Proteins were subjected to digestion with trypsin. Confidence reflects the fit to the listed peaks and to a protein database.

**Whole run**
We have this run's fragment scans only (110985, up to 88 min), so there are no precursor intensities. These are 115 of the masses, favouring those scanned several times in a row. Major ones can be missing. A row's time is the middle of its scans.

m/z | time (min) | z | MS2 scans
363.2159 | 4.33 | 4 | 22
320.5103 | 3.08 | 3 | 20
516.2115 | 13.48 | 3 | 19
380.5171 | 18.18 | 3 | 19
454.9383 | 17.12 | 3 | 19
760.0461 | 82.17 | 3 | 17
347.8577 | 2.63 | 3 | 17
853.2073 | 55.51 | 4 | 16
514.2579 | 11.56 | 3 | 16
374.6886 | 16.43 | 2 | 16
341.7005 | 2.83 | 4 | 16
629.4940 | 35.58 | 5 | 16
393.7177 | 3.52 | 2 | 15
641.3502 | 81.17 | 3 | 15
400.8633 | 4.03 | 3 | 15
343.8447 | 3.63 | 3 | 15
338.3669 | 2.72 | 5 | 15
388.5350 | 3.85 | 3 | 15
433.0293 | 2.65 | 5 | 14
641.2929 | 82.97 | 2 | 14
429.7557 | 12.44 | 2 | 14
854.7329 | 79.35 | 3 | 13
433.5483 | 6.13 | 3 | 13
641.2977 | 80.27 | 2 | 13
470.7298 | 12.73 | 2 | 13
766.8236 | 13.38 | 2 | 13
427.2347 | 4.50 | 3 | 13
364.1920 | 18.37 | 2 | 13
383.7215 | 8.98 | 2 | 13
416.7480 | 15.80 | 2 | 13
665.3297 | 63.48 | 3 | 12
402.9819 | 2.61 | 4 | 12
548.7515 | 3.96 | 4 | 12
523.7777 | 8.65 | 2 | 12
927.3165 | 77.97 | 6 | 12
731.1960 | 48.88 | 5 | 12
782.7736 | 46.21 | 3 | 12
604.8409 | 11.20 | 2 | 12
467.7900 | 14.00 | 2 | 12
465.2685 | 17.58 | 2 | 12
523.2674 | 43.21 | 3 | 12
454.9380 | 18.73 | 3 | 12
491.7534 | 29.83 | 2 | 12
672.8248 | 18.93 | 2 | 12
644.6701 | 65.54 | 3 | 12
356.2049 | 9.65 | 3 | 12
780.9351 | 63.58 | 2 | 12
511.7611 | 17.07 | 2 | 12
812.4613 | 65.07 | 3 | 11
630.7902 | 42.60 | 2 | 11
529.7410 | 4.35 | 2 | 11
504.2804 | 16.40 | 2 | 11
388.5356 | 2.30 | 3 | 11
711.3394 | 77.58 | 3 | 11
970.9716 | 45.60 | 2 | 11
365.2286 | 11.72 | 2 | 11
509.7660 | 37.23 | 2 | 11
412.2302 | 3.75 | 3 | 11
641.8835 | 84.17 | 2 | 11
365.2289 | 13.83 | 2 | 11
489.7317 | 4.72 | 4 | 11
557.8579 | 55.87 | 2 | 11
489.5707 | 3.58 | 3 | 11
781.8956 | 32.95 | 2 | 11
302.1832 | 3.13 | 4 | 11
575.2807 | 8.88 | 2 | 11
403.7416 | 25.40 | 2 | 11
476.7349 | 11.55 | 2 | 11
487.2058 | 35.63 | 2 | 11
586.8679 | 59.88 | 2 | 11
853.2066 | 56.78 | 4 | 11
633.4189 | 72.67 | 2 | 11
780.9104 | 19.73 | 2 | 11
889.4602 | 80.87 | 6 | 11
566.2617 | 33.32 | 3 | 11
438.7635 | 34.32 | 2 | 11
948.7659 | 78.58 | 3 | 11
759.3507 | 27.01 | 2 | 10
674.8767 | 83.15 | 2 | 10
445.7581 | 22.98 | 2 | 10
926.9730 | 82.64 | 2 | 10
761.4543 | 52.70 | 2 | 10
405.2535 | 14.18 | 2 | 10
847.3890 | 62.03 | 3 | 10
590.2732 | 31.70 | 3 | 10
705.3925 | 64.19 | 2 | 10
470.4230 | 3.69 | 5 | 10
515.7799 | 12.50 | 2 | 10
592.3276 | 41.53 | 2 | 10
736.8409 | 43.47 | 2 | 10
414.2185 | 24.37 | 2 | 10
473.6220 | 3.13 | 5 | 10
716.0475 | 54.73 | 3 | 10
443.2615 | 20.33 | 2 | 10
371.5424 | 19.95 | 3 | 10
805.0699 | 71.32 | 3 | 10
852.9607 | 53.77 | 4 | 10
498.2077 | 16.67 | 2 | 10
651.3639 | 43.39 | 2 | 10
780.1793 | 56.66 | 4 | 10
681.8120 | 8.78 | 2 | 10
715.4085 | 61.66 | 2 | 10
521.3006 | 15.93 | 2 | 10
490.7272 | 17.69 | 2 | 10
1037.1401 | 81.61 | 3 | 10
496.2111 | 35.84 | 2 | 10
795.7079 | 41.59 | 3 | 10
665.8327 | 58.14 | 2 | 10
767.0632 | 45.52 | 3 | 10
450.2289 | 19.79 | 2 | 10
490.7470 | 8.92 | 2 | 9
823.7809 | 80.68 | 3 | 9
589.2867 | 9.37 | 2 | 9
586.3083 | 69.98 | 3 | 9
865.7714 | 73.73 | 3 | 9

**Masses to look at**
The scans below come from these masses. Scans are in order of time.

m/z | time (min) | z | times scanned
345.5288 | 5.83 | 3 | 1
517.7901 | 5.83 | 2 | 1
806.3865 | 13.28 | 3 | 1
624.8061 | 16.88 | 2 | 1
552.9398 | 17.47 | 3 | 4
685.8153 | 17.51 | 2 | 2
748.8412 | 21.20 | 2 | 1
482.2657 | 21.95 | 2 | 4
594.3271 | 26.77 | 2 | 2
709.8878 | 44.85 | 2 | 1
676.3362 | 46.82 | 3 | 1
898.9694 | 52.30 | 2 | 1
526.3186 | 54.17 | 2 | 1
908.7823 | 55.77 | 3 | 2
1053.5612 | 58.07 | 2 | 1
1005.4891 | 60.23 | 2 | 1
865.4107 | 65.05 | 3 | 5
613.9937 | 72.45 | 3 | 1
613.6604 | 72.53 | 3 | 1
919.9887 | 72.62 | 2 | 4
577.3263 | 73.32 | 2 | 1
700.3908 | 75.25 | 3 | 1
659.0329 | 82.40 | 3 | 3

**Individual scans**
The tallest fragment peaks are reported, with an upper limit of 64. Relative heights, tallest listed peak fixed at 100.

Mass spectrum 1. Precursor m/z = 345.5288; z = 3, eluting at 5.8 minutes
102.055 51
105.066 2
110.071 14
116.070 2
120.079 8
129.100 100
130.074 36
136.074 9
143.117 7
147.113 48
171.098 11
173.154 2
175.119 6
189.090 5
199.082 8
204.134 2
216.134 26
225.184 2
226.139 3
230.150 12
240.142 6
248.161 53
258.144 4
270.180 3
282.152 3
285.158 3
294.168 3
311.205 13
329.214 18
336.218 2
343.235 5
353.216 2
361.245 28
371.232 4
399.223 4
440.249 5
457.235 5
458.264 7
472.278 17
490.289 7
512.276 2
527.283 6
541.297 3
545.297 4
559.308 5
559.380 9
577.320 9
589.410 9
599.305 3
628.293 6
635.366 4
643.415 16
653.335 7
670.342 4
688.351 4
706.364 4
What each peak is:
- 102.055: imm(E)
- 116.070: y2-NH3(2+)
- 147.113: y1
- 216.134: b2
- 230.150: y2-H2O
- 248.161: y2
- 311.205: b3-H2O
- 343.235: y3-H2O
- 353.216: KIE-H2O internal
- 361.245: y3
- 371.232: KIE internal
- 440.249: b4-H2O
- 458.264: b4
- 472.278: y4-H2O
- 490.289: y4
- 527.283: b5-H2O
- 545.297: b5
- 559.308: y5-H2O
- 577.320: y5
- 688.351: y6-H2O
- 706.364: y6
Candidate peptides:
#1 SKIESELTK, 99%

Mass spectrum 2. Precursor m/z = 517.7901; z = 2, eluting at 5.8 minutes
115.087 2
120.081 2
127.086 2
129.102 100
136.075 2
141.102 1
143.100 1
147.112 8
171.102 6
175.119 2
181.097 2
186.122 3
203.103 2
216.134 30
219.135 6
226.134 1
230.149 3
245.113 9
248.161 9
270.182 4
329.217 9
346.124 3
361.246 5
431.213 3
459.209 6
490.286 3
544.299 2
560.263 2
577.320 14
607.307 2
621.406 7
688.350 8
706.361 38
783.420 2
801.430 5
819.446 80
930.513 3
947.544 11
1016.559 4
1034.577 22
The same neutral mass as scan 1, at another charge and at about the same time. Recurring here: that scan's b2, y1, y2, y3, y4, y5 and y6.
What each peak is:
- 129.102: y1-H2O
- 147.112: y1
- 216.134: b2
- 230.149: y2-H2O
- 248.161: y2
- 329.217: b3
- 346.124: ESE internal
- 361.246: y3
- 431.213: SELT internal
- 459.209: IESE internal
- 490.286: y4
- 577.320: y5
- 688.350: y6-H2O
- 706.361: y6
- 801.430: y7-H2O
- 819.446: y7
- 930.513: y8-NH3
- 947.544: y8
- 1034.577: p
Candidate peptides:
#1 SKIESELTK, 99%

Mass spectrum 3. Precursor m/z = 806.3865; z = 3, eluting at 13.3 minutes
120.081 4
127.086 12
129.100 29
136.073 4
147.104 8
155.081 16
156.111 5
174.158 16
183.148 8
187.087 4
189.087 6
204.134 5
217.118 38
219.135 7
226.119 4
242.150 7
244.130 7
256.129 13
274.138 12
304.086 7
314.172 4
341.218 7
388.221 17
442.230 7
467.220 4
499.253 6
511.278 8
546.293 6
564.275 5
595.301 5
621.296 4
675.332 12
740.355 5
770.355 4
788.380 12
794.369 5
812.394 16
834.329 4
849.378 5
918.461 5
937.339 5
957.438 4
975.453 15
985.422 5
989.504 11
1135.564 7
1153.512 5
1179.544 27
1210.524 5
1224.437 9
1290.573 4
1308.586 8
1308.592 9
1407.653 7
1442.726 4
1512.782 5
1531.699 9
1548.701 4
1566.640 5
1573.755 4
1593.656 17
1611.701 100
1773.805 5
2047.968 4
What each peak is:
- 120.081: imm(F)
- 189.087: a2
- 442.230: b4
- 1135.564: y21-H2O(2+)
Candidate peptides:
#1 ESKPRESGPEPDWSAARGAN[Deamidated]FK, 50%
#2 ESKPRESGPEPDWSAARGANFK with an M+1 precursor, 10%

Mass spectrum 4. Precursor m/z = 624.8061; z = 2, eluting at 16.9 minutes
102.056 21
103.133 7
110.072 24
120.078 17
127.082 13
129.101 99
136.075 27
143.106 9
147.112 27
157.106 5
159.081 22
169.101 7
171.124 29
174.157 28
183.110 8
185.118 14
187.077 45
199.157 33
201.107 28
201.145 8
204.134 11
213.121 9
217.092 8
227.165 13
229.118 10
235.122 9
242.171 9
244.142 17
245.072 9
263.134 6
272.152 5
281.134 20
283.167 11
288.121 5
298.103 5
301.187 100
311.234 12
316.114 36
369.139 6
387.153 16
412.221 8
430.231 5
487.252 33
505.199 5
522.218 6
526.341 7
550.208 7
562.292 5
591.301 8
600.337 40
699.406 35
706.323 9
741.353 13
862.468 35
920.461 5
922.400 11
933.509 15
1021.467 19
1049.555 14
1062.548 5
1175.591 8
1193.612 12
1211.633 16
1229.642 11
What each peak is:
- 102.056: imm(E)
- 129.101: y1-H2O
- 136.075: imm(Y)
- 147.112: y1
- 204.134: y2
- 288.121: a3
- 298.103: b3-H2O
- 301.187: y3
- 316.114: b3
- 369.139: b4-H2O
- 387.153: b4
- 412.221: y4-H2O
- 430.231: y4
- 487.252: y5
- 600.337: y6
- 699.406: y7
- 862.468: y8
- 933.509: y9
- 1062.548: y10
Candidate peptides:
#1 ADEAYVIGEPGK, 99%

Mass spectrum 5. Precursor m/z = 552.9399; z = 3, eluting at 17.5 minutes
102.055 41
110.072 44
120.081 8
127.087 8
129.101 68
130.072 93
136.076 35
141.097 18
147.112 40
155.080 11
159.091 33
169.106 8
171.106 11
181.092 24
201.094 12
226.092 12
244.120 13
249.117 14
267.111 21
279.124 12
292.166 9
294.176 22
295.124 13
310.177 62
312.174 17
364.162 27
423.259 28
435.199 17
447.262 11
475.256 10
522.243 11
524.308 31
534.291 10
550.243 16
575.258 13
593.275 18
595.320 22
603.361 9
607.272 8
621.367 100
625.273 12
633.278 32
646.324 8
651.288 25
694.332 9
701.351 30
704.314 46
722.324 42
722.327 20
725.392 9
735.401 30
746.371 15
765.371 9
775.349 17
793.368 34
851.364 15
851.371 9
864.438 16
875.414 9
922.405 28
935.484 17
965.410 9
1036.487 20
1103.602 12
What each peak is:
- 102.055: imm(E)
- 110.072: imm(H)
- 129.101: y1-H2O
- 136.076: imm(Y)
- 147.112: y1
- 159.091: imm(W)
- 267.111: EH internal
- 292.166: y2-H2O
- 310.177: y2
- 364.162: PEH internal
- 423.259: y3
- 435.199: b4
- 475.256: PTLY internal
- 524.308: y4
- 550.243: PEHW internal
- 621.367: y5
- 651.288: PEHWT internal
- 694.332: a6
- 704.314: b6-H2O
- 722.327: b6
- 735.401: y6
- 765.371: a7
- 775.349: b7-H2O
- 793.368: b7
- 864.438: y7
- 922.405: b8
- 935.484: y8
Candidate peptides:
#1 APEHWTAENPTLYK, 99%

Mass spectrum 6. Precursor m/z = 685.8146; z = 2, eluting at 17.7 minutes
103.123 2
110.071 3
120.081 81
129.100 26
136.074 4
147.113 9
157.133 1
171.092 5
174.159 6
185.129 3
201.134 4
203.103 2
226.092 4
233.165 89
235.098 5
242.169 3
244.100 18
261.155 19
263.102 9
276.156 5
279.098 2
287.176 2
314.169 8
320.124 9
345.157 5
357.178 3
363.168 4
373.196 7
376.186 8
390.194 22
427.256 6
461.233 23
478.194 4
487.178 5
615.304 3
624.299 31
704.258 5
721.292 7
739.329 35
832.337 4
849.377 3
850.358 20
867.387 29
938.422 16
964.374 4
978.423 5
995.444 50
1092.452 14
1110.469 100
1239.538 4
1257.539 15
What each peak is:
- 120.081: imm(F)
- 136.074: imm(Y)
- 147.113: y1
- 233.165: a2
- 263.102: FD internal
- 276.156: y2
- 279.098: DY internal
- 320.124: FDG internal
- 376.186: b3
- 390.194: y3
- 461.233: y4
- 478.194: AQDY internal
- 624.299: y5
- 739.329: y6
- 849.377: y7-H2O
- 850.358: y7-NH3
- 867.387: y7
- 938.422: y8
- 978.423: y9-NH3
- 995.444: y9
- 1092.452: y10-H2O
- 1110.469: y10
- 1239.538: y11-H2O
- 1257.539: y11
Candidate peptides:
#1 LFDGAQDYANEK, 99%

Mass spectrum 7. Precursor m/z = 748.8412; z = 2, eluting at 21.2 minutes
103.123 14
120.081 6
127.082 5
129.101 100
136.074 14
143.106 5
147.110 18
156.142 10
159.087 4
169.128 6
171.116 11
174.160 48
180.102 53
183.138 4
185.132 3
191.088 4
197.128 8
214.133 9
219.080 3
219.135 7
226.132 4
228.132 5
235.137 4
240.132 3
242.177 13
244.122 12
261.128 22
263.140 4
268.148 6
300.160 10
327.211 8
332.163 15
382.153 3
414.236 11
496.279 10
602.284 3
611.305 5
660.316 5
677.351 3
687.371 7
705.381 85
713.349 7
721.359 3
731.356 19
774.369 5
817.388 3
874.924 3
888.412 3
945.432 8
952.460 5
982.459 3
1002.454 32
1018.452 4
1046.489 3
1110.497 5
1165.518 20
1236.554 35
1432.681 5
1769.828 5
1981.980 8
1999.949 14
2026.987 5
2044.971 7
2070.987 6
What each peak is:
- 129.101: y1-H2O
- 136.074: imm(Y)
- 197.128: b2-CH4SO
- 261.128: b2
- 332.163: b3
- 496.279: y4
- 611.305: y5
- 774.369: y6
- 888.412: y7
- 945.432: y8
- 1002.454: y9
- 1165.518: y10
- 1236.554: y11
Candidate peptides:
#1 LM[Oxidation]AYGGNYDSYVK, 99%

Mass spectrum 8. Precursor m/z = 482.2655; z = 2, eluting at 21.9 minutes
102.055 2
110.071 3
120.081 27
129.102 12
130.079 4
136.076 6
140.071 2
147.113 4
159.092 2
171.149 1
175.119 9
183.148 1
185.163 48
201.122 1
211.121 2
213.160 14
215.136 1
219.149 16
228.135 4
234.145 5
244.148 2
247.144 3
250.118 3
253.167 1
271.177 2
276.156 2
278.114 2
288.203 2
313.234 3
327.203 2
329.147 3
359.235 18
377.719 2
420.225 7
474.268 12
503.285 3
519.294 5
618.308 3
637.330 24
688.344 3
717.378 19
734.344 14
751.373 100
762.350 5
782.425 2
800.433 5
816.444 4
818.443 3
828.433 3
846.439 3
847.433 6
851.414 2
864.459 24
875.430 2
What each peak is:
- 136.076: imm(Y)
- 175.119: y1
- 185.163: a2
- 213.160: b2
- 228.135: LN internal
- 250.118: NY-CO internal
- 271.177: y2-NH3
- 278.114: NY internal
- 288.203: y2
- 327.203: b3
- 474.268: y4
- 637.330: y5
- 734.344: y6-NH3
- 751.373: y6
- 846.439: y7-H2O
- 847.433: y7-NH3
- 864.459: y7
Candidate peptides:
#1 VLNYDALR, 99%

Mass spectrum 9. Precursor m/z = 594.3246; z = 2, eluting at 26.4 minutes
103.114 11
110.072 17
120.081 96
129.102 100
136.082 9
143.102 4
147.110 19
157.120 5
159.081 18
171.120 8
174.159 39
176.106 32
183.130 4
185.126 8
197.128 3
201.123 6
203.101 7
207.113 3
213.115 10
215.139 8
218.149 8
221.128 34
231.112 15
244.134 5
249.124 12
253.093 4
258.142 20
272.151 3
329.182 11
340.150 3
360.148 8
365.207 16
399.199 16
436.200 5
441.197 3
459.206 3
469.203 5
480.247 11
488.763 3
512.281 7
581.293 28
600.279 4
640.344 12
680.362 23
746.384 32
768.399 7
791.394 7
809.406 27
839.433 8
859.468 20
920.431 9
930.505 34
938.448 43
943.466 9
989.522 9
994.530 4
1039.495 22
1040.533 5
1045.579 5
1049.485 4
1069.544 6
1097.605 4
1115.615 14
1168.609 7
What each peak is:
- 110.072: imm(H)
- 120.081: imm(F)
- 129.102: y1-H2O
- 258.142: b3
- 329.182: b4
- 399.199: y3
- 512.281: y4
- 746.384: y6
- 859.468: y7
- 930.505: y8
Candidate peptides:
#1 TGVAISFIHDK, 99%

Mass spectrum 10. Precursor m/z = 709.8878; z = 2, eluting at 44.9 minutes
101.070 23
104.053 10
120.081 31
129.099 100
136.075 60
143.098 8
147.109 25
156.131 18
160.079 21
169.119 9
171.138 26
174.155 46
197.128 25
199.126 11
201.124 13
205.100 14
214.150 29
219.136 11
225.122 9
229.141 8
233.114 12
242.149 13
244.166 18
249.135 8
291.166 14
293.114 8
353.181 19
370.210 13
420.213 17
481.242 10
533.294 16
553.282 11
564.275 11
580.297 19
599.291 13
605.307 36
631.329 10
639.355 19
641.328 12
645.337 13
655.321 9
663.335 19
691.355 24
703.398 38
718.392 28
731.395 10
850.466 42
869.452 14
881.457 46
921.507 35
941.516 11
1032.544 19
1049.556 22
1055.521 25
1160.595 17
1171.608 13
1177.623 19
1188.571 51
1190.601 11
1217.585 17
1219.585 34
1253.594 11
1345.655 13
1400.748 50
What each peak is:
- 101.070: a1
- 120.081: imm(F)
- 225.122: b2-NH3
- 242.149: b2
- 291.166: y3
- 353.181: b3-NH3
- 370.210: b3
- 420.213: y4
- 481.242: b4-NH3
- 533.294: y5
- 703.398: y7
- 850.466: y8
- 869.452: b8-NH3
- 921.507: y9
- 1032.544: y10-NH3
- 1049.556: y10
- 1160.595: y11-NH3
- 1177.623: y11
Candidate peptides:
#1 QLQQAFGLLEGSK, 99%

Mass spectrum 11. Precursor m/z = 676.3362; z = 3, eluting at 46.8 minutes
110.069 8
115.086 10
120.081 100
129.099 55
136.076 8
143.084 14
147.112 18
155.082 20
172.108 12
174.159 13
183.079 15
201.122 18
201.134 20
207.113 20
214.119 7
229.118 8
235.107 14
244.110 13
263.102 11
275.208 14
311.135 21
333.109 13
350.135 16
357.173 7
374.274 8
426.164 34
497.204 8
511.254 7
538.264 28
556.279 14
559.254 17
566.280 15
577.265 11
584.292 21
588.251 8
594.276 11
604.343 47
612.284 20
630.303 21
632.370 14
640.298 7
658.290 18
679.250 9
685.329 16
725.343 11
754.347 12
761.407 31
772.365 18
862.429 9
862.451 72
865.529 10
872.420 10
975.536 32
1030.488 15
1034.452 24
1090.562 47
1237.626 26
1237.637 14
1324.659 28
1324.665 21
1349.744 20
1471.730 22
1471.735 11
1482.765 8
What each peak is:
- 120.081: imm(F)
- 147.112: y1
- 172.108: a2
- 183.079: b2-NH3
- 201.122: DI-CO internal
- 207.113: FS-CO internal
- 229.118: DI internal
- 235.107: FS internal
- 263.102: FD internal
- 275.208: y2
- 311.135: b3-NH3
- 350.135: SFD internal
- 374.274: y3
- 426.164: b4-NH3
- 497.204: FSFD internal
- 538.264: b5-H2O
- 556.279: b5
- 632.370: y5
- 685.329: b6-H2O
- 761.407: y6
- 772.365: b7-H2O
- 862.451: y7
- 975.536: y8
- 1034.452: b9-H2O
- 1090.562: y9
- 1237.626: y10
- 1324.665: y11
- 1471.730: y12
Candidate peptides:
#1 QAQDIFSFDLTEEEVKK, 99%

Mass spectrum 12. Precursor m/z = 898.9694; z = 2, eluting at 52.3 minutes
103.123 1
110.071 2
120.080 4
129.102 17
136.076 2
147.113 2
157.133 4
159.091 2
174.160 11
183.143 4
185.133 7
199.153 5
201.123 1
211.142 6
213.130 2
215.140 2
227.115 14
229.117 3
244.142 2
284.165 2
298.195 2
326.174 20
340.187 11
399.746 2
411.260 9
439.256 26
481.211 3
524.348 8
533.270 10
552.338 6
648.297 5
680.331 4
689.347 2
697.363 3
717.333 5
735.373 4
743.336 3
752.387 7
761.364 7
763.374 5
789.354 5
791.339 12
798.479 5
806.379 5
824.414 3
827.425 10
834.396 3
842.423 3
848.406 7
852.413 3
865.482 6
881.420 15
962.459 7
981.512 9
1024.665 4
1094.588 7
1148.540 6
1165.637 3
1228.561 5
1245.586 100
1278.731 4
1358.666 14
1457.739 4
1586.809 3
What each peak is:
- 159.091: imm(W)
- 201.123: SI internal
- 211.142: b2
- 229.117: EV internal
- 326.174: PEV internal
- 340.187: b3
- 411.260: a4
- 439.256: b4
- 524.348: a5
- 533.270: y4
- 552.338: b5
- 648.297: y5
- 761.364: y6
- 842.423: y14(2+)
- 848.406: y7
- 962.459: y8
- 1148.540: y9
- 1228.561: y10-NH3
- 1245.586: y10
- 1358.666: y11
- 1457.739: y12
- 1586.809: y13
Candidate peptides:
#1 IPEVLPWNSIDEQTR, 90%

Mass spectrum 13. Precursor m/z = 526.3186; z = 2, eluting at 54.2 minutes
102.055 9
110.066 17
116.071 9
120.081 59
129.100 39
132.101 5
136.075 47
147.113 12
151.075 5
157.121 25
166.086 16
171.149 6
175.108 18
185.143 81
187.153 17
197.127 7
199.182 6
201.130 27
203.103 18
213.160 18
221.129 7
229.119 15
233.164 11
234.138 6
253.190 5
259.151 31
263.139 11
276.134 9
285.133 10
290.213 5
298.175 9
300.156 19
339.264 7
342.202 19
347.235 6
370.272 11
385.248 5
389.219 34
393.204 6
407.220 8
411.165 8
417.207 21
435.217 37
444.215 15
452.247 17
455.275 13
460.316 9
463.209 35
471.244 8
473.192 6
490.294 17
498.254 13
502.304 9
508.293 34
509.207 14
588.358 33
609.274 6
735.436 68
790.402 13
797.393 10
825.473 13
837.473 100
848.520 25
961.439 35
What each peak is:
- 120.081: imm(F)
- 147.113: y1
- 175.108: a2
- 203.103: b2
- 298.175: b3-H2O
- 347.235: y3
- 460.316: y4
- 735.436: y6
- 848.520: y7
Candidate peptides:
#1 TTIFQLISK with an M+1 precursor, 60%

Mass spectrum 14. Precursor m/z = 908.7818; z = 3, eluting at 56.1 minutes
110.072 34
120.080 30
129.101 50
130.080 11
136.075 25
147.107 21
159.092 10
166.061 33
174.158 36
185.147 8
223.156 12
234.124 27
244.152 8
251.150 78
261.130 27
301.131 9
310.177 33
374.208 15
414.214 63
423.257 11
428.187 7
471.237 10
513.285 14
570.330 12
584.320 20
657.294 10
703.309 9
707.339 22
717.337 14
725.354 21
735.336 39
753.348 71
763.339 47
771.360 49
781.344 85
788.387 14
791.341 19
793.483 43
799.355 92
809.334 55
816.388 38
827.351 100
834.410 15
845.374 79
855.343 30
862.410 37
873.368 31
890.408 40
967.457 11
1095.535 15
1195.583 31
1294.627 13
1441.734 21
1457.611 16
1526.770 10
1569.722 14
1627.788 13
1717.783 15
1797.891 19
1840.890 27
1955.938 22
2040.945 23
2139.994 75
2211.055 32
What each peak is:
- 110.072: imm(H)
- 120.080: imm(F)
- 129.101: y1-H2O
- 136.075: imm(Y)
- 159.092: imm(W)
- 223.156: a2
- 251.150: b2
- 310.177: y2
- 414.214: b3
- 423.257: y3
- 513.285: b4
- 570.330: y4
- 584.320: b5
- 1840.890: y15
Candidate peptides:
#1 IHYVAPSNGAWGEHEIDYIFIYK with an M+2 precursor, 60%
#2 IHYVAPSN[Deamidated]GAWGEHEIDYIFIYK with an M+1 precursor, 30%

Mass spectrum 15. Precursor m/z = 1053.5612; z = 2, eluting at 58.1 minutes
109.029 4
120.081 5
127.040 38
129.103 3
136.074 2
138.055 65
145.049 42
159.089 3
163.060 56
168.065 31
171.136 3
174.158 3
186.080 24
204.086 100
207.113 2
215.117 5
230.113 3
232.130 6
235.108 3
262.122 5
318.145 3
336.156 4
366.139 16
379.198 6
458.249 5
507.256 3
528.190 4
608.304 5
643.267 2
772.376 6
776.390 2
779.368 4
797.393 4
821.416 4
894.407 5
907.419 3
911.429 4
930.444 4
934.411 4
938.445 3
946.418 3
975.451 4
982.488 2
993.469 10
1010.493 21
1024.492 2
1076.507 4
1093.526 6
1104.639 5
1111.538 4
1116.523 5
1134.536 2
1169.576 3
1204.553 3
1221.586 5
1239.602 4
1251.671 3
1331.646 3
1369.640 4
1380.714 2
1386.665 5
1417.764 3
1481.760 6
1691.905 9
What each peak is:
- 120.081: imm(F)
- 129.103: y1-H2O
- 1104.639: y12
- 1251.671: y13
- 1380.714: y14
- 1417.764: y15-CH4SO
- 1481.760: y15
- 1691.905: y17
Candidate peptides:
#1 VVDTPITEM[Oxidation]GFTGLAVGAALK, 65%

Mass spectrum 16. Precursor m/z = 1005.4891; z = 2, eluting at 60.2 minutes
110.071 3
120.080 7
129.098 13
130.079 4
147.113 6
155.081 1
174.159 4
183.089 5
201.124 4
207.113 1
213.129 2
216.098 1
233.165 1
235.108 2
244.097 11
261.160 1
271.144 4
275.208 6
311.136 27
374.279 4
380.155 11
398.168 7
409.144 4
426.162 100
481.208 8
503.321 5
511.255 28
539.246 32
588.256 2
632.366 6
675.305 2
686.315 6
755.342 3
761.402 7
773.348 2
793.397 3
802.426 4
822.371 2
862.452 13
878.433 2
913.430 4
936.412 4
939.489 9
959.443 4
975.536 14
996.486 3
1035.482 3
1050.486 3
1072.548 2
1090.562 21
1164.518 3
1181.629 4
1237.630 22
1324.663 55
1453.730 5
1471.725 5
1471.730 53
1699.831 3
Compared with scan 11, the neutral mass is about 17.02 Da lighter. The peaks in common include scan 11's y5, y6, y7, y8, y9, y10, y11 and y12. Moved by the same mass: that scan's b5 to 539.246.
What each peak is:
- 120.080: imm(F)
- 147.113: y1
- 155.081: a2
- 207.113: FS-CO internal
- 233.165: IF-CO internal
- 235.108: FS internal
- 261.160: IF internal
- 275.208: y2
- 311.136: b3
- 374.279: y3
- 398.168: a4
- 426.162: b4
- 503.321: y4
- 511.255: a5
- 539.246: b5
- 632.366: y5
- 686.315: b6
- 755.342: b7-H2O
- 761.402: y6
- 773.348: b7
- 862.452: y7
- 975.536: y8
- 996.486: p-H2O(2+)
- 1072.548: y9-H2O
- 1090.562: y9
- 1237.630: y10
- 1324.663: y11
- 1453.730: y12-H2O
- 1471.730: y12
- 1699.831: y14
Candidate peptides:
#1 [Gln->pyro-Glu]-QAQDIFSFDLTEEEVKK, 99%

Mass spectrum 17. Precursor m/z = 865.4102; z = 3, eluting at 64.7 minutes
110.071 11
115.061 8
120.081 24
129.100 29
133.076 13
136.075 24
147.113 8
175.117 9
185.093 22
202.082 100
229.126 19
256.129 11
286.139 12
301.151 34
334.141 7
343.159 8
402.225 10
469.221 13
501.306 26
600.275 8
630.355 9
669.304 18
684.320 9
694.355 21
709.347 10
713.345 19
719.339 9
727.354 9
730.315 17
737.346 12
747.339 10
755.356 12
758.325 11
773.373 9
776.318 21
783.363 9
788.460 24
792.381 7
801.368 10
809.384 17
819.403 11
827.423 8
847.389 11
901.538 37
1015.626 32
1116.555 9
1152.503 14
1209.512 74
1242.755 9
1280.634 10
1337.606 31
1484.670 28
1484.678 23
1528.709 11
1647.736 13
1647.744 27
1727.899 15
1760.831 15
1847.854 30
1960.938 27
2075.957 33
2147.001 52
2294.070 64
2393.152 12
What each peak is:
- 120.081: imm(F)
- 136.075: imm(Y)
- 175.117: y1
- 202.082: b2
- 301.151: b3
- 334.141: FAD internal
- 669.304: y11(2+)
- 694.355: y5
- 809.384: y6
- 1152.503: y9
- 1209.512: y10
- 1337.606: y11
- 1484.678: y12
- 1647.736: y13
- 1760.831: y14
- 1847.854: y15
- 1960.938: y16
- 2075.957: y17
- 2147.001: y18
- 2294.070: y19
- 2393.152: y20
Candidate peptides:
#1 SNVFADLSLYFKGNNDDNEYLR, 99%
Looks chimeric with: DIGAENLIISSLPVGTK/2 at m/z 863.99, with y1 147.113, b3 286.139, y5 501.306, b7 713.345, y9 901.538

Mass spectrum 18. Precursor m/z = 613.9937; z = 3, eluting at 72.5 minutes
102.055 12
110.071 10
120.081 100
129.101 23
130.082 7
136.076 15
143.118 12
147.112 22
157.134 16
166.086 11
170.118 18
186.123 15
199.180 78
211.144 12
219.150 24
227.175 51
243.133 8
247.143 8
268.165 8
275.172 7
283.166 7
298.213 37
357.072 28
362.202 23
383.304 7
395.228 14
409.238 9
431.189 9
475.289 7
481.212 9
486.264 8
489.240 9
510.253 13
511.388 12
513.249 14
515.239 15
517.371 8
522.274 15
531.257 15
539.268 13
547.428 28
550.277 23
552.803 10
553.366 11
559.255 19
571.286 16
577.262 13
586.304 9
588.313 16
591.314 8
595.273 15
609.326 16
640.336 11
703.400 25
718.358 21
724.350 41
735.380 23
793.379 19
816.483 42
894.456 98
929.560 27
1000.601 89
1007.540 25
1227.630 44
What each peak is:
- 120.081: imm(F)
- 129.101: y1-H2O
- 147.112: y1
- 219.150: a2
- 247.143: b2
- 268.165: PIG internal
- 395.228: y3
- 510.253: y4
- 552.803: y10(2+)
- 571.286: b6-NH3
- 588.313: b6
- 591.314: y5-H2O
- 609.326: y5
- 718.358: b7-NH3
- 724.350: y6
- 735.380: b7
- 894.456: y8
- 1007.540: y9
Candidate peptides:
#1 FVNVGAFPIGIDVDTFK with an M+1 precursor, 99%

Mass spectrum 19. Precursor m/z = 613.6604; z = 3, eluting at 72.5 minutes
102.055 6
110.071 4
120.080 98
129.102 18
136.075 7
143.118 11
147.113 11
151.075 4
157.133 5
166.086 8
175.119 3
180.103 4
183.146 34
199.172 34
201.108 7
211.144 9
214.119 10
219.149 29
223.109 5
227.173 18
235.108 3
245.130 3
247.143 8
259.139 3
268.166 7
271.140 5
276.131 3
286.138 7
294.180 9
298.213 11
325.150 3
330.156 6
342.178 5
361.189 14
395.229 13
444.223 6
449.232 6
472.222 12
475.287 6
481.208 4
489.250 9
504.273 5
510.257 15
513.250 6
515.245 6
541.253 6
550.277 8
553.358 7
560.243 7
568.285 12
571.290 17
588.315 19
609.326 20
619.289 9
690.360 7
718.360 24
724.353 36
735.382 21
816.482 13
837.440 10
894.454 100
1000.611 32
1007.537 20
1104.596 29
What each peak is:
- 120.080: imm(F)
- 129.102: y1-H2O
- 147.113: y1
- 211.144: PI internal
- 214.119: VN internal
- 219.149: a2
- 245.130: FP internal
- 247.143: b2
- 268.166: PIG internal
- 271.140: NVG internal
- 286.138: GID internal
- 294.180: y2
- 342.178: NVGA internal
- 361.189: b3
- 395.229: y3
- 504.273: y9(2+)
- 510.257: y4
- 571.290: b6-NH3
- 588.315: b6
- 609.326: y5
- 690.360: y13(2+)
- 718.360: b7-NH3
- 724.353: y6
- 735.382: b7
- 837.440: y7
- 894.454: y8
- 1007.537: y9
- 1104.596: y10
Candidate peptides:
#1 FVNVGAFPIGIDVDTFK, 99%

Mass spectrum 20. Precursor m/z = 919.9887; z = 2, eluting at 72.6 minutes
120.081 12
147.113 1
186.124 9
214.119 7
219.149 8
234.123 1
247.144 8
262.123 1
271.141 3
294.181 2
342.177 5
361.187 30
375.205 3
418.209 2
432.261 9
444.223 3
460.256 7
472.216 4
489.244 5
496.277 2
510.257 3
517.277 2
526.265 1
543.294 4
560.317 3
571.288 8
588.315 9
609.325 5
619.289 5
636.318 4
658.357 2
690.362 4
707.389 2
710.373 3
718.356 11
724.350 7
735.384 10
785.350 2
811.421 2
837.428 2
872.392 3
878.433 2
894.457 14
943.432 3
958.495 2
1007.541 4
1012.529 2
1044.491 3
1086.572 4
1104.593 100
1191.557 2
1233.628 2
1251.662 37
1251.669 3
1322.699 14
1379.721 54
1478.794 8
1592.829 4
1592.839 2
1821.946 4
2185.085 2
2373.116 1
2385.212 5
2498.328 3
The same neutral mass as scan 19, in a different charge state and at about the same time. The peaks in common include that scan's y4, y5, y6, y7, y8, y9, y10 and y13(2+).
What each peak is:
- 120.081: imm(F)
- 147.113: y1
- 186.124: VN-CO internal
- 214.119: VN internal
- 219.149: a2
- 247.144: b2
- 271.141: NVG internal
- 294.181: y2
- 342.177: NVGA internal
- 361.187: b3
- 375.205: VGAF internal
- 432.261: a4
- 460.256: b4
- 496.277: PIGID internal
- 510.257: y4
- 517.277: b5
- 560.317: a6
- 571.288: b6-NH3
- 588.315: b6
- 609.325: y5
- 690.362: y13(2+)
- 707.389: a7
- 718.356: b7-NH3
- 724.350: y6
- 735.384: b7
- 837.428: y7
- 894.457: y8
- 1007.541: y9
- 1104.593: y10
- 1251.662: y11
- 1322.699: y12
- 1379.721: y13
- 1478.794: y14
- 1592.829: y15
Candidate peptides:
#1 FVNVGAFPIGIDVDTFK, 99%

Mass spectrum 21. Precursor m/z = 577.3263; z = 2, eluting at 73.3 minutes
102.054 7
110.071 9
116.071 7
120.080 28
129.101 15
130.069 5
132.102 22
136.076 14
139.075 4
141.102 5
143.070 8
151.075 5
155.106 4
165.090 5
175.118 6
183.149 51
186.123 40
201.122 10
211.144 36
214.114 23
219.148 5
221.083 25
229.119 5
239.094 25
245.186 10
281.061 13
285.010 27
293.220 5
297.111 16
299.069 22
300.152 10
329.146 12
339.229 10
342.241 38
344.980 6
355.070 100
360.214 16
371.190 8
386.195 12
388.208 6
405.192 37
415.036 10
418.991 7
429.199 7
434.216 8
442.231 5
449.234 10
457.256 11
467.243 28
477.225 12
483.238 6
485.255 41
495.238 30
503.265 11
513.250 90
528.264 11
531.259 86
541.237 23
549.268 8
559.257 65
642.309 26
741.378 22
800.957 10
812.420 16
What each peak is:
- 102.054: imm(E)
- 132.102: y1
- 186.123: a2
- 245.186: y2
- 329.146: b3
- 342.241: y3
- 442.231: b4
- 642.309: b6
- 741.378: b7
- 812.420: b8
Candidate peptides:
#1 NVDLAEVAPIL, 95%

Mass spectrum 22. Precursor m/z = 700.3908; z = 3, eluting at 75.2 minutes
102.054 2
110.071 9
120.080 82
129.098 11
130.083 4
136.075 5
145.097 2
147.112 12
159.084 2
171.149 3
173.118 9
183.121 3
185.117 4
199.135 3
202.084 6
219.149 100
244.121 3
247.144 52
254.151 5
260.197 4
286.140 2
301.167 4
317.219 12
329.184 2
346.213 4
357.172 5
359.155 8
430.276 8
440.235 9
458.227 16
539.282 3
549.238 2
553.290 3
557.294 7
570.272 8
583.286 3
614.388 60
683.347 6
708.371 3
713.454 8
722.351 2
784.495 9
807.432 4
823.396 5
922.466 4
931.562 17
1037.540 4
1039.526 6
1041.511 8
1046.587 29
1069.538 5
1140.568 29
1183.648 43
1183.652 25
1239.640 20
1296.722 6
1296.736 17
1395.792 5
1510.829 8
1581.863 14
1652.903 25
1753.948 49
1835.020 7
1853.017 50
What each peak is:
- 110.071: imm(H)
- 120.080: imm(F)
- 147.112: y1
- 219.149: a2
- 247.144: b2
- 260.197: y2
- 286.140: ADV internal
- 317.219: y3
- 346.213: b3
- 359.155: TAAD internal
- 614.388: y6
- 713.454: y7
- 784.495: y8
- 931.562: y9
- 1046.587: y10
- 1183.648: y11
- 1296.736: y12
- 1395.792: y13
- 1510.829: y14
- 1581.863: y15
- 1652.903: y16
- 1753.948: y17
- 1835.020: y18-H2O
- 1853.017: y18
Candidate peptides:
#1 FVVTAADVIHDFAVPSLGIK, 99%

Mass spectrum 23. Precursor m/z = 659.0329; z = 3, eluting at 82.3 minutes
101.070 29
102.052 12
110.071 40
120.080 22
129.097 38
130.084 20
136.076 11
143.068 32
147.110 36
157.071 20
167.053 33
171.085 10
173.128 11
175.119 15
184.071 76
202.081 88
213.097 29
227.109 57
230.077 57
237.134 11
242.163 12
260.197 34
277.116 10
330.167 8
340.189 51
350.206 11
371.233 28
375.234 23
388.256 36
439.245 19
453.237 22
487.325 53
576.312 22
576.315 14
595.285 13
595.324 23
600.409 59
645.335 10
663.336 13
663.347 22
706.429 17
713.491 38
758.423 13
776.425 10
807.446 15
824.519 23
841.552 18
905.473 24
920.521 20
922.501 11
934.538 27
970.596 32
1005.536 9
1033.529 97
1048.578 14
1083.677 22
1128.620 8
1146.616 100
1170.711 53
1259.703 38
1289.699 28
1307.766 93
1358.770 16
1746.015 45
What each peak is:
- 101.070: imm(Q)
- 110.071: imm(H)
- 130.084: y1-NH3
- 202.081: a2
- 230.077: b2
- 260.197: y2
- 330.167: SIE internal
- 340.189: PEL internal
- 371.233: y3-NH3
- 388.256: y3
- 487.325: y4
- 576.315: PELVH internal
- 600.409: y5
- 663.347: PELVHS internal
- 713.491: y6
- 824.519: y7-NH3
- 841.552: y7
- 970.596: y8
- 1083.677: y9
- 1170.711: y10
- 1307.766: y11
- 1746.015: y15
Candidate peptides:
#1 NDPELVHSIEQLLVQIK, 99%

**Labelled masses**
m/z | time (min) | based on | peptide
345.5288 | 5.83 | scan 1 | SKIESELTK
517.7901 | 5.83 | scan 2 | SKIESELTK
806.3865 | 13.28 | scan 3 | ESKPRESGPEPDWSAARGAN[Deamidated]FK (uncertain)
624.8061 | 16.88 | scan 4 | ADEAYVIGEPGK
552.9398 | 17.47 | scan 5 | APEHWTAENPTLYK
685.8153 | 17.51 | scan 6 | LFDGAQDYANEK
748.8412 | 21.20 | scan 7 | LM[Oxidation]AYGGNYDSYVK
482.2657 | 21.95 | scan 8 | VLNYDALR
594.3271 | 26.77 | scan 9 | TGVAISFIHDK
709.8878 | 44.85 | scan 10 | QLQQAFGLLEGSK
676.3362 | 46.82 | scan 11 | QAQDIFSFDLTEEEVKK
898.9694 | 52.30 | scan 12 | IPEVLPWNSIDEQTR
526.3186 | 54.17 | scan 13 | TTIFQLISK with an M+1 precursor (uncertain)
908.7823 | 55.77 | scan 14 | IHYVAPSNGAWGEHEIDYIFIYK with an M+2 precursor (uncertain)
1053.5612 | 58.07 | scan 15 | VVDTPITEM[Oxidation]GFTGLAVGAALK (uncertain)
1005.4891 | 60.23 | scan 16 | [Gln->pyro-Glu]-QAQDIFSFDLTEEEVKK
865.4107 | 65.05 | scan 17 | SNVFADLSLYFKGNNDDNEYLR
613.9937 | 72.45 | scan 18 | FVNVGAFPIGIDVDTFK with an M+1 precursor
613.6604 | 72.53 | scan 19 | FVNVGAFPIGIDVDTFK
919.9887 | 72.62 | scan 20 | FVNVGAFPIGIDVDTFK
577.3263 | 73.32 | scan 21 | NVDLAEVAPIL
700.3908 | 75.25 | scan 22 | FVVTAADVIHDFAVPSLGIK
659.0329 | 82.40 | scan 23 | NDPELVHSIEQLLVQIK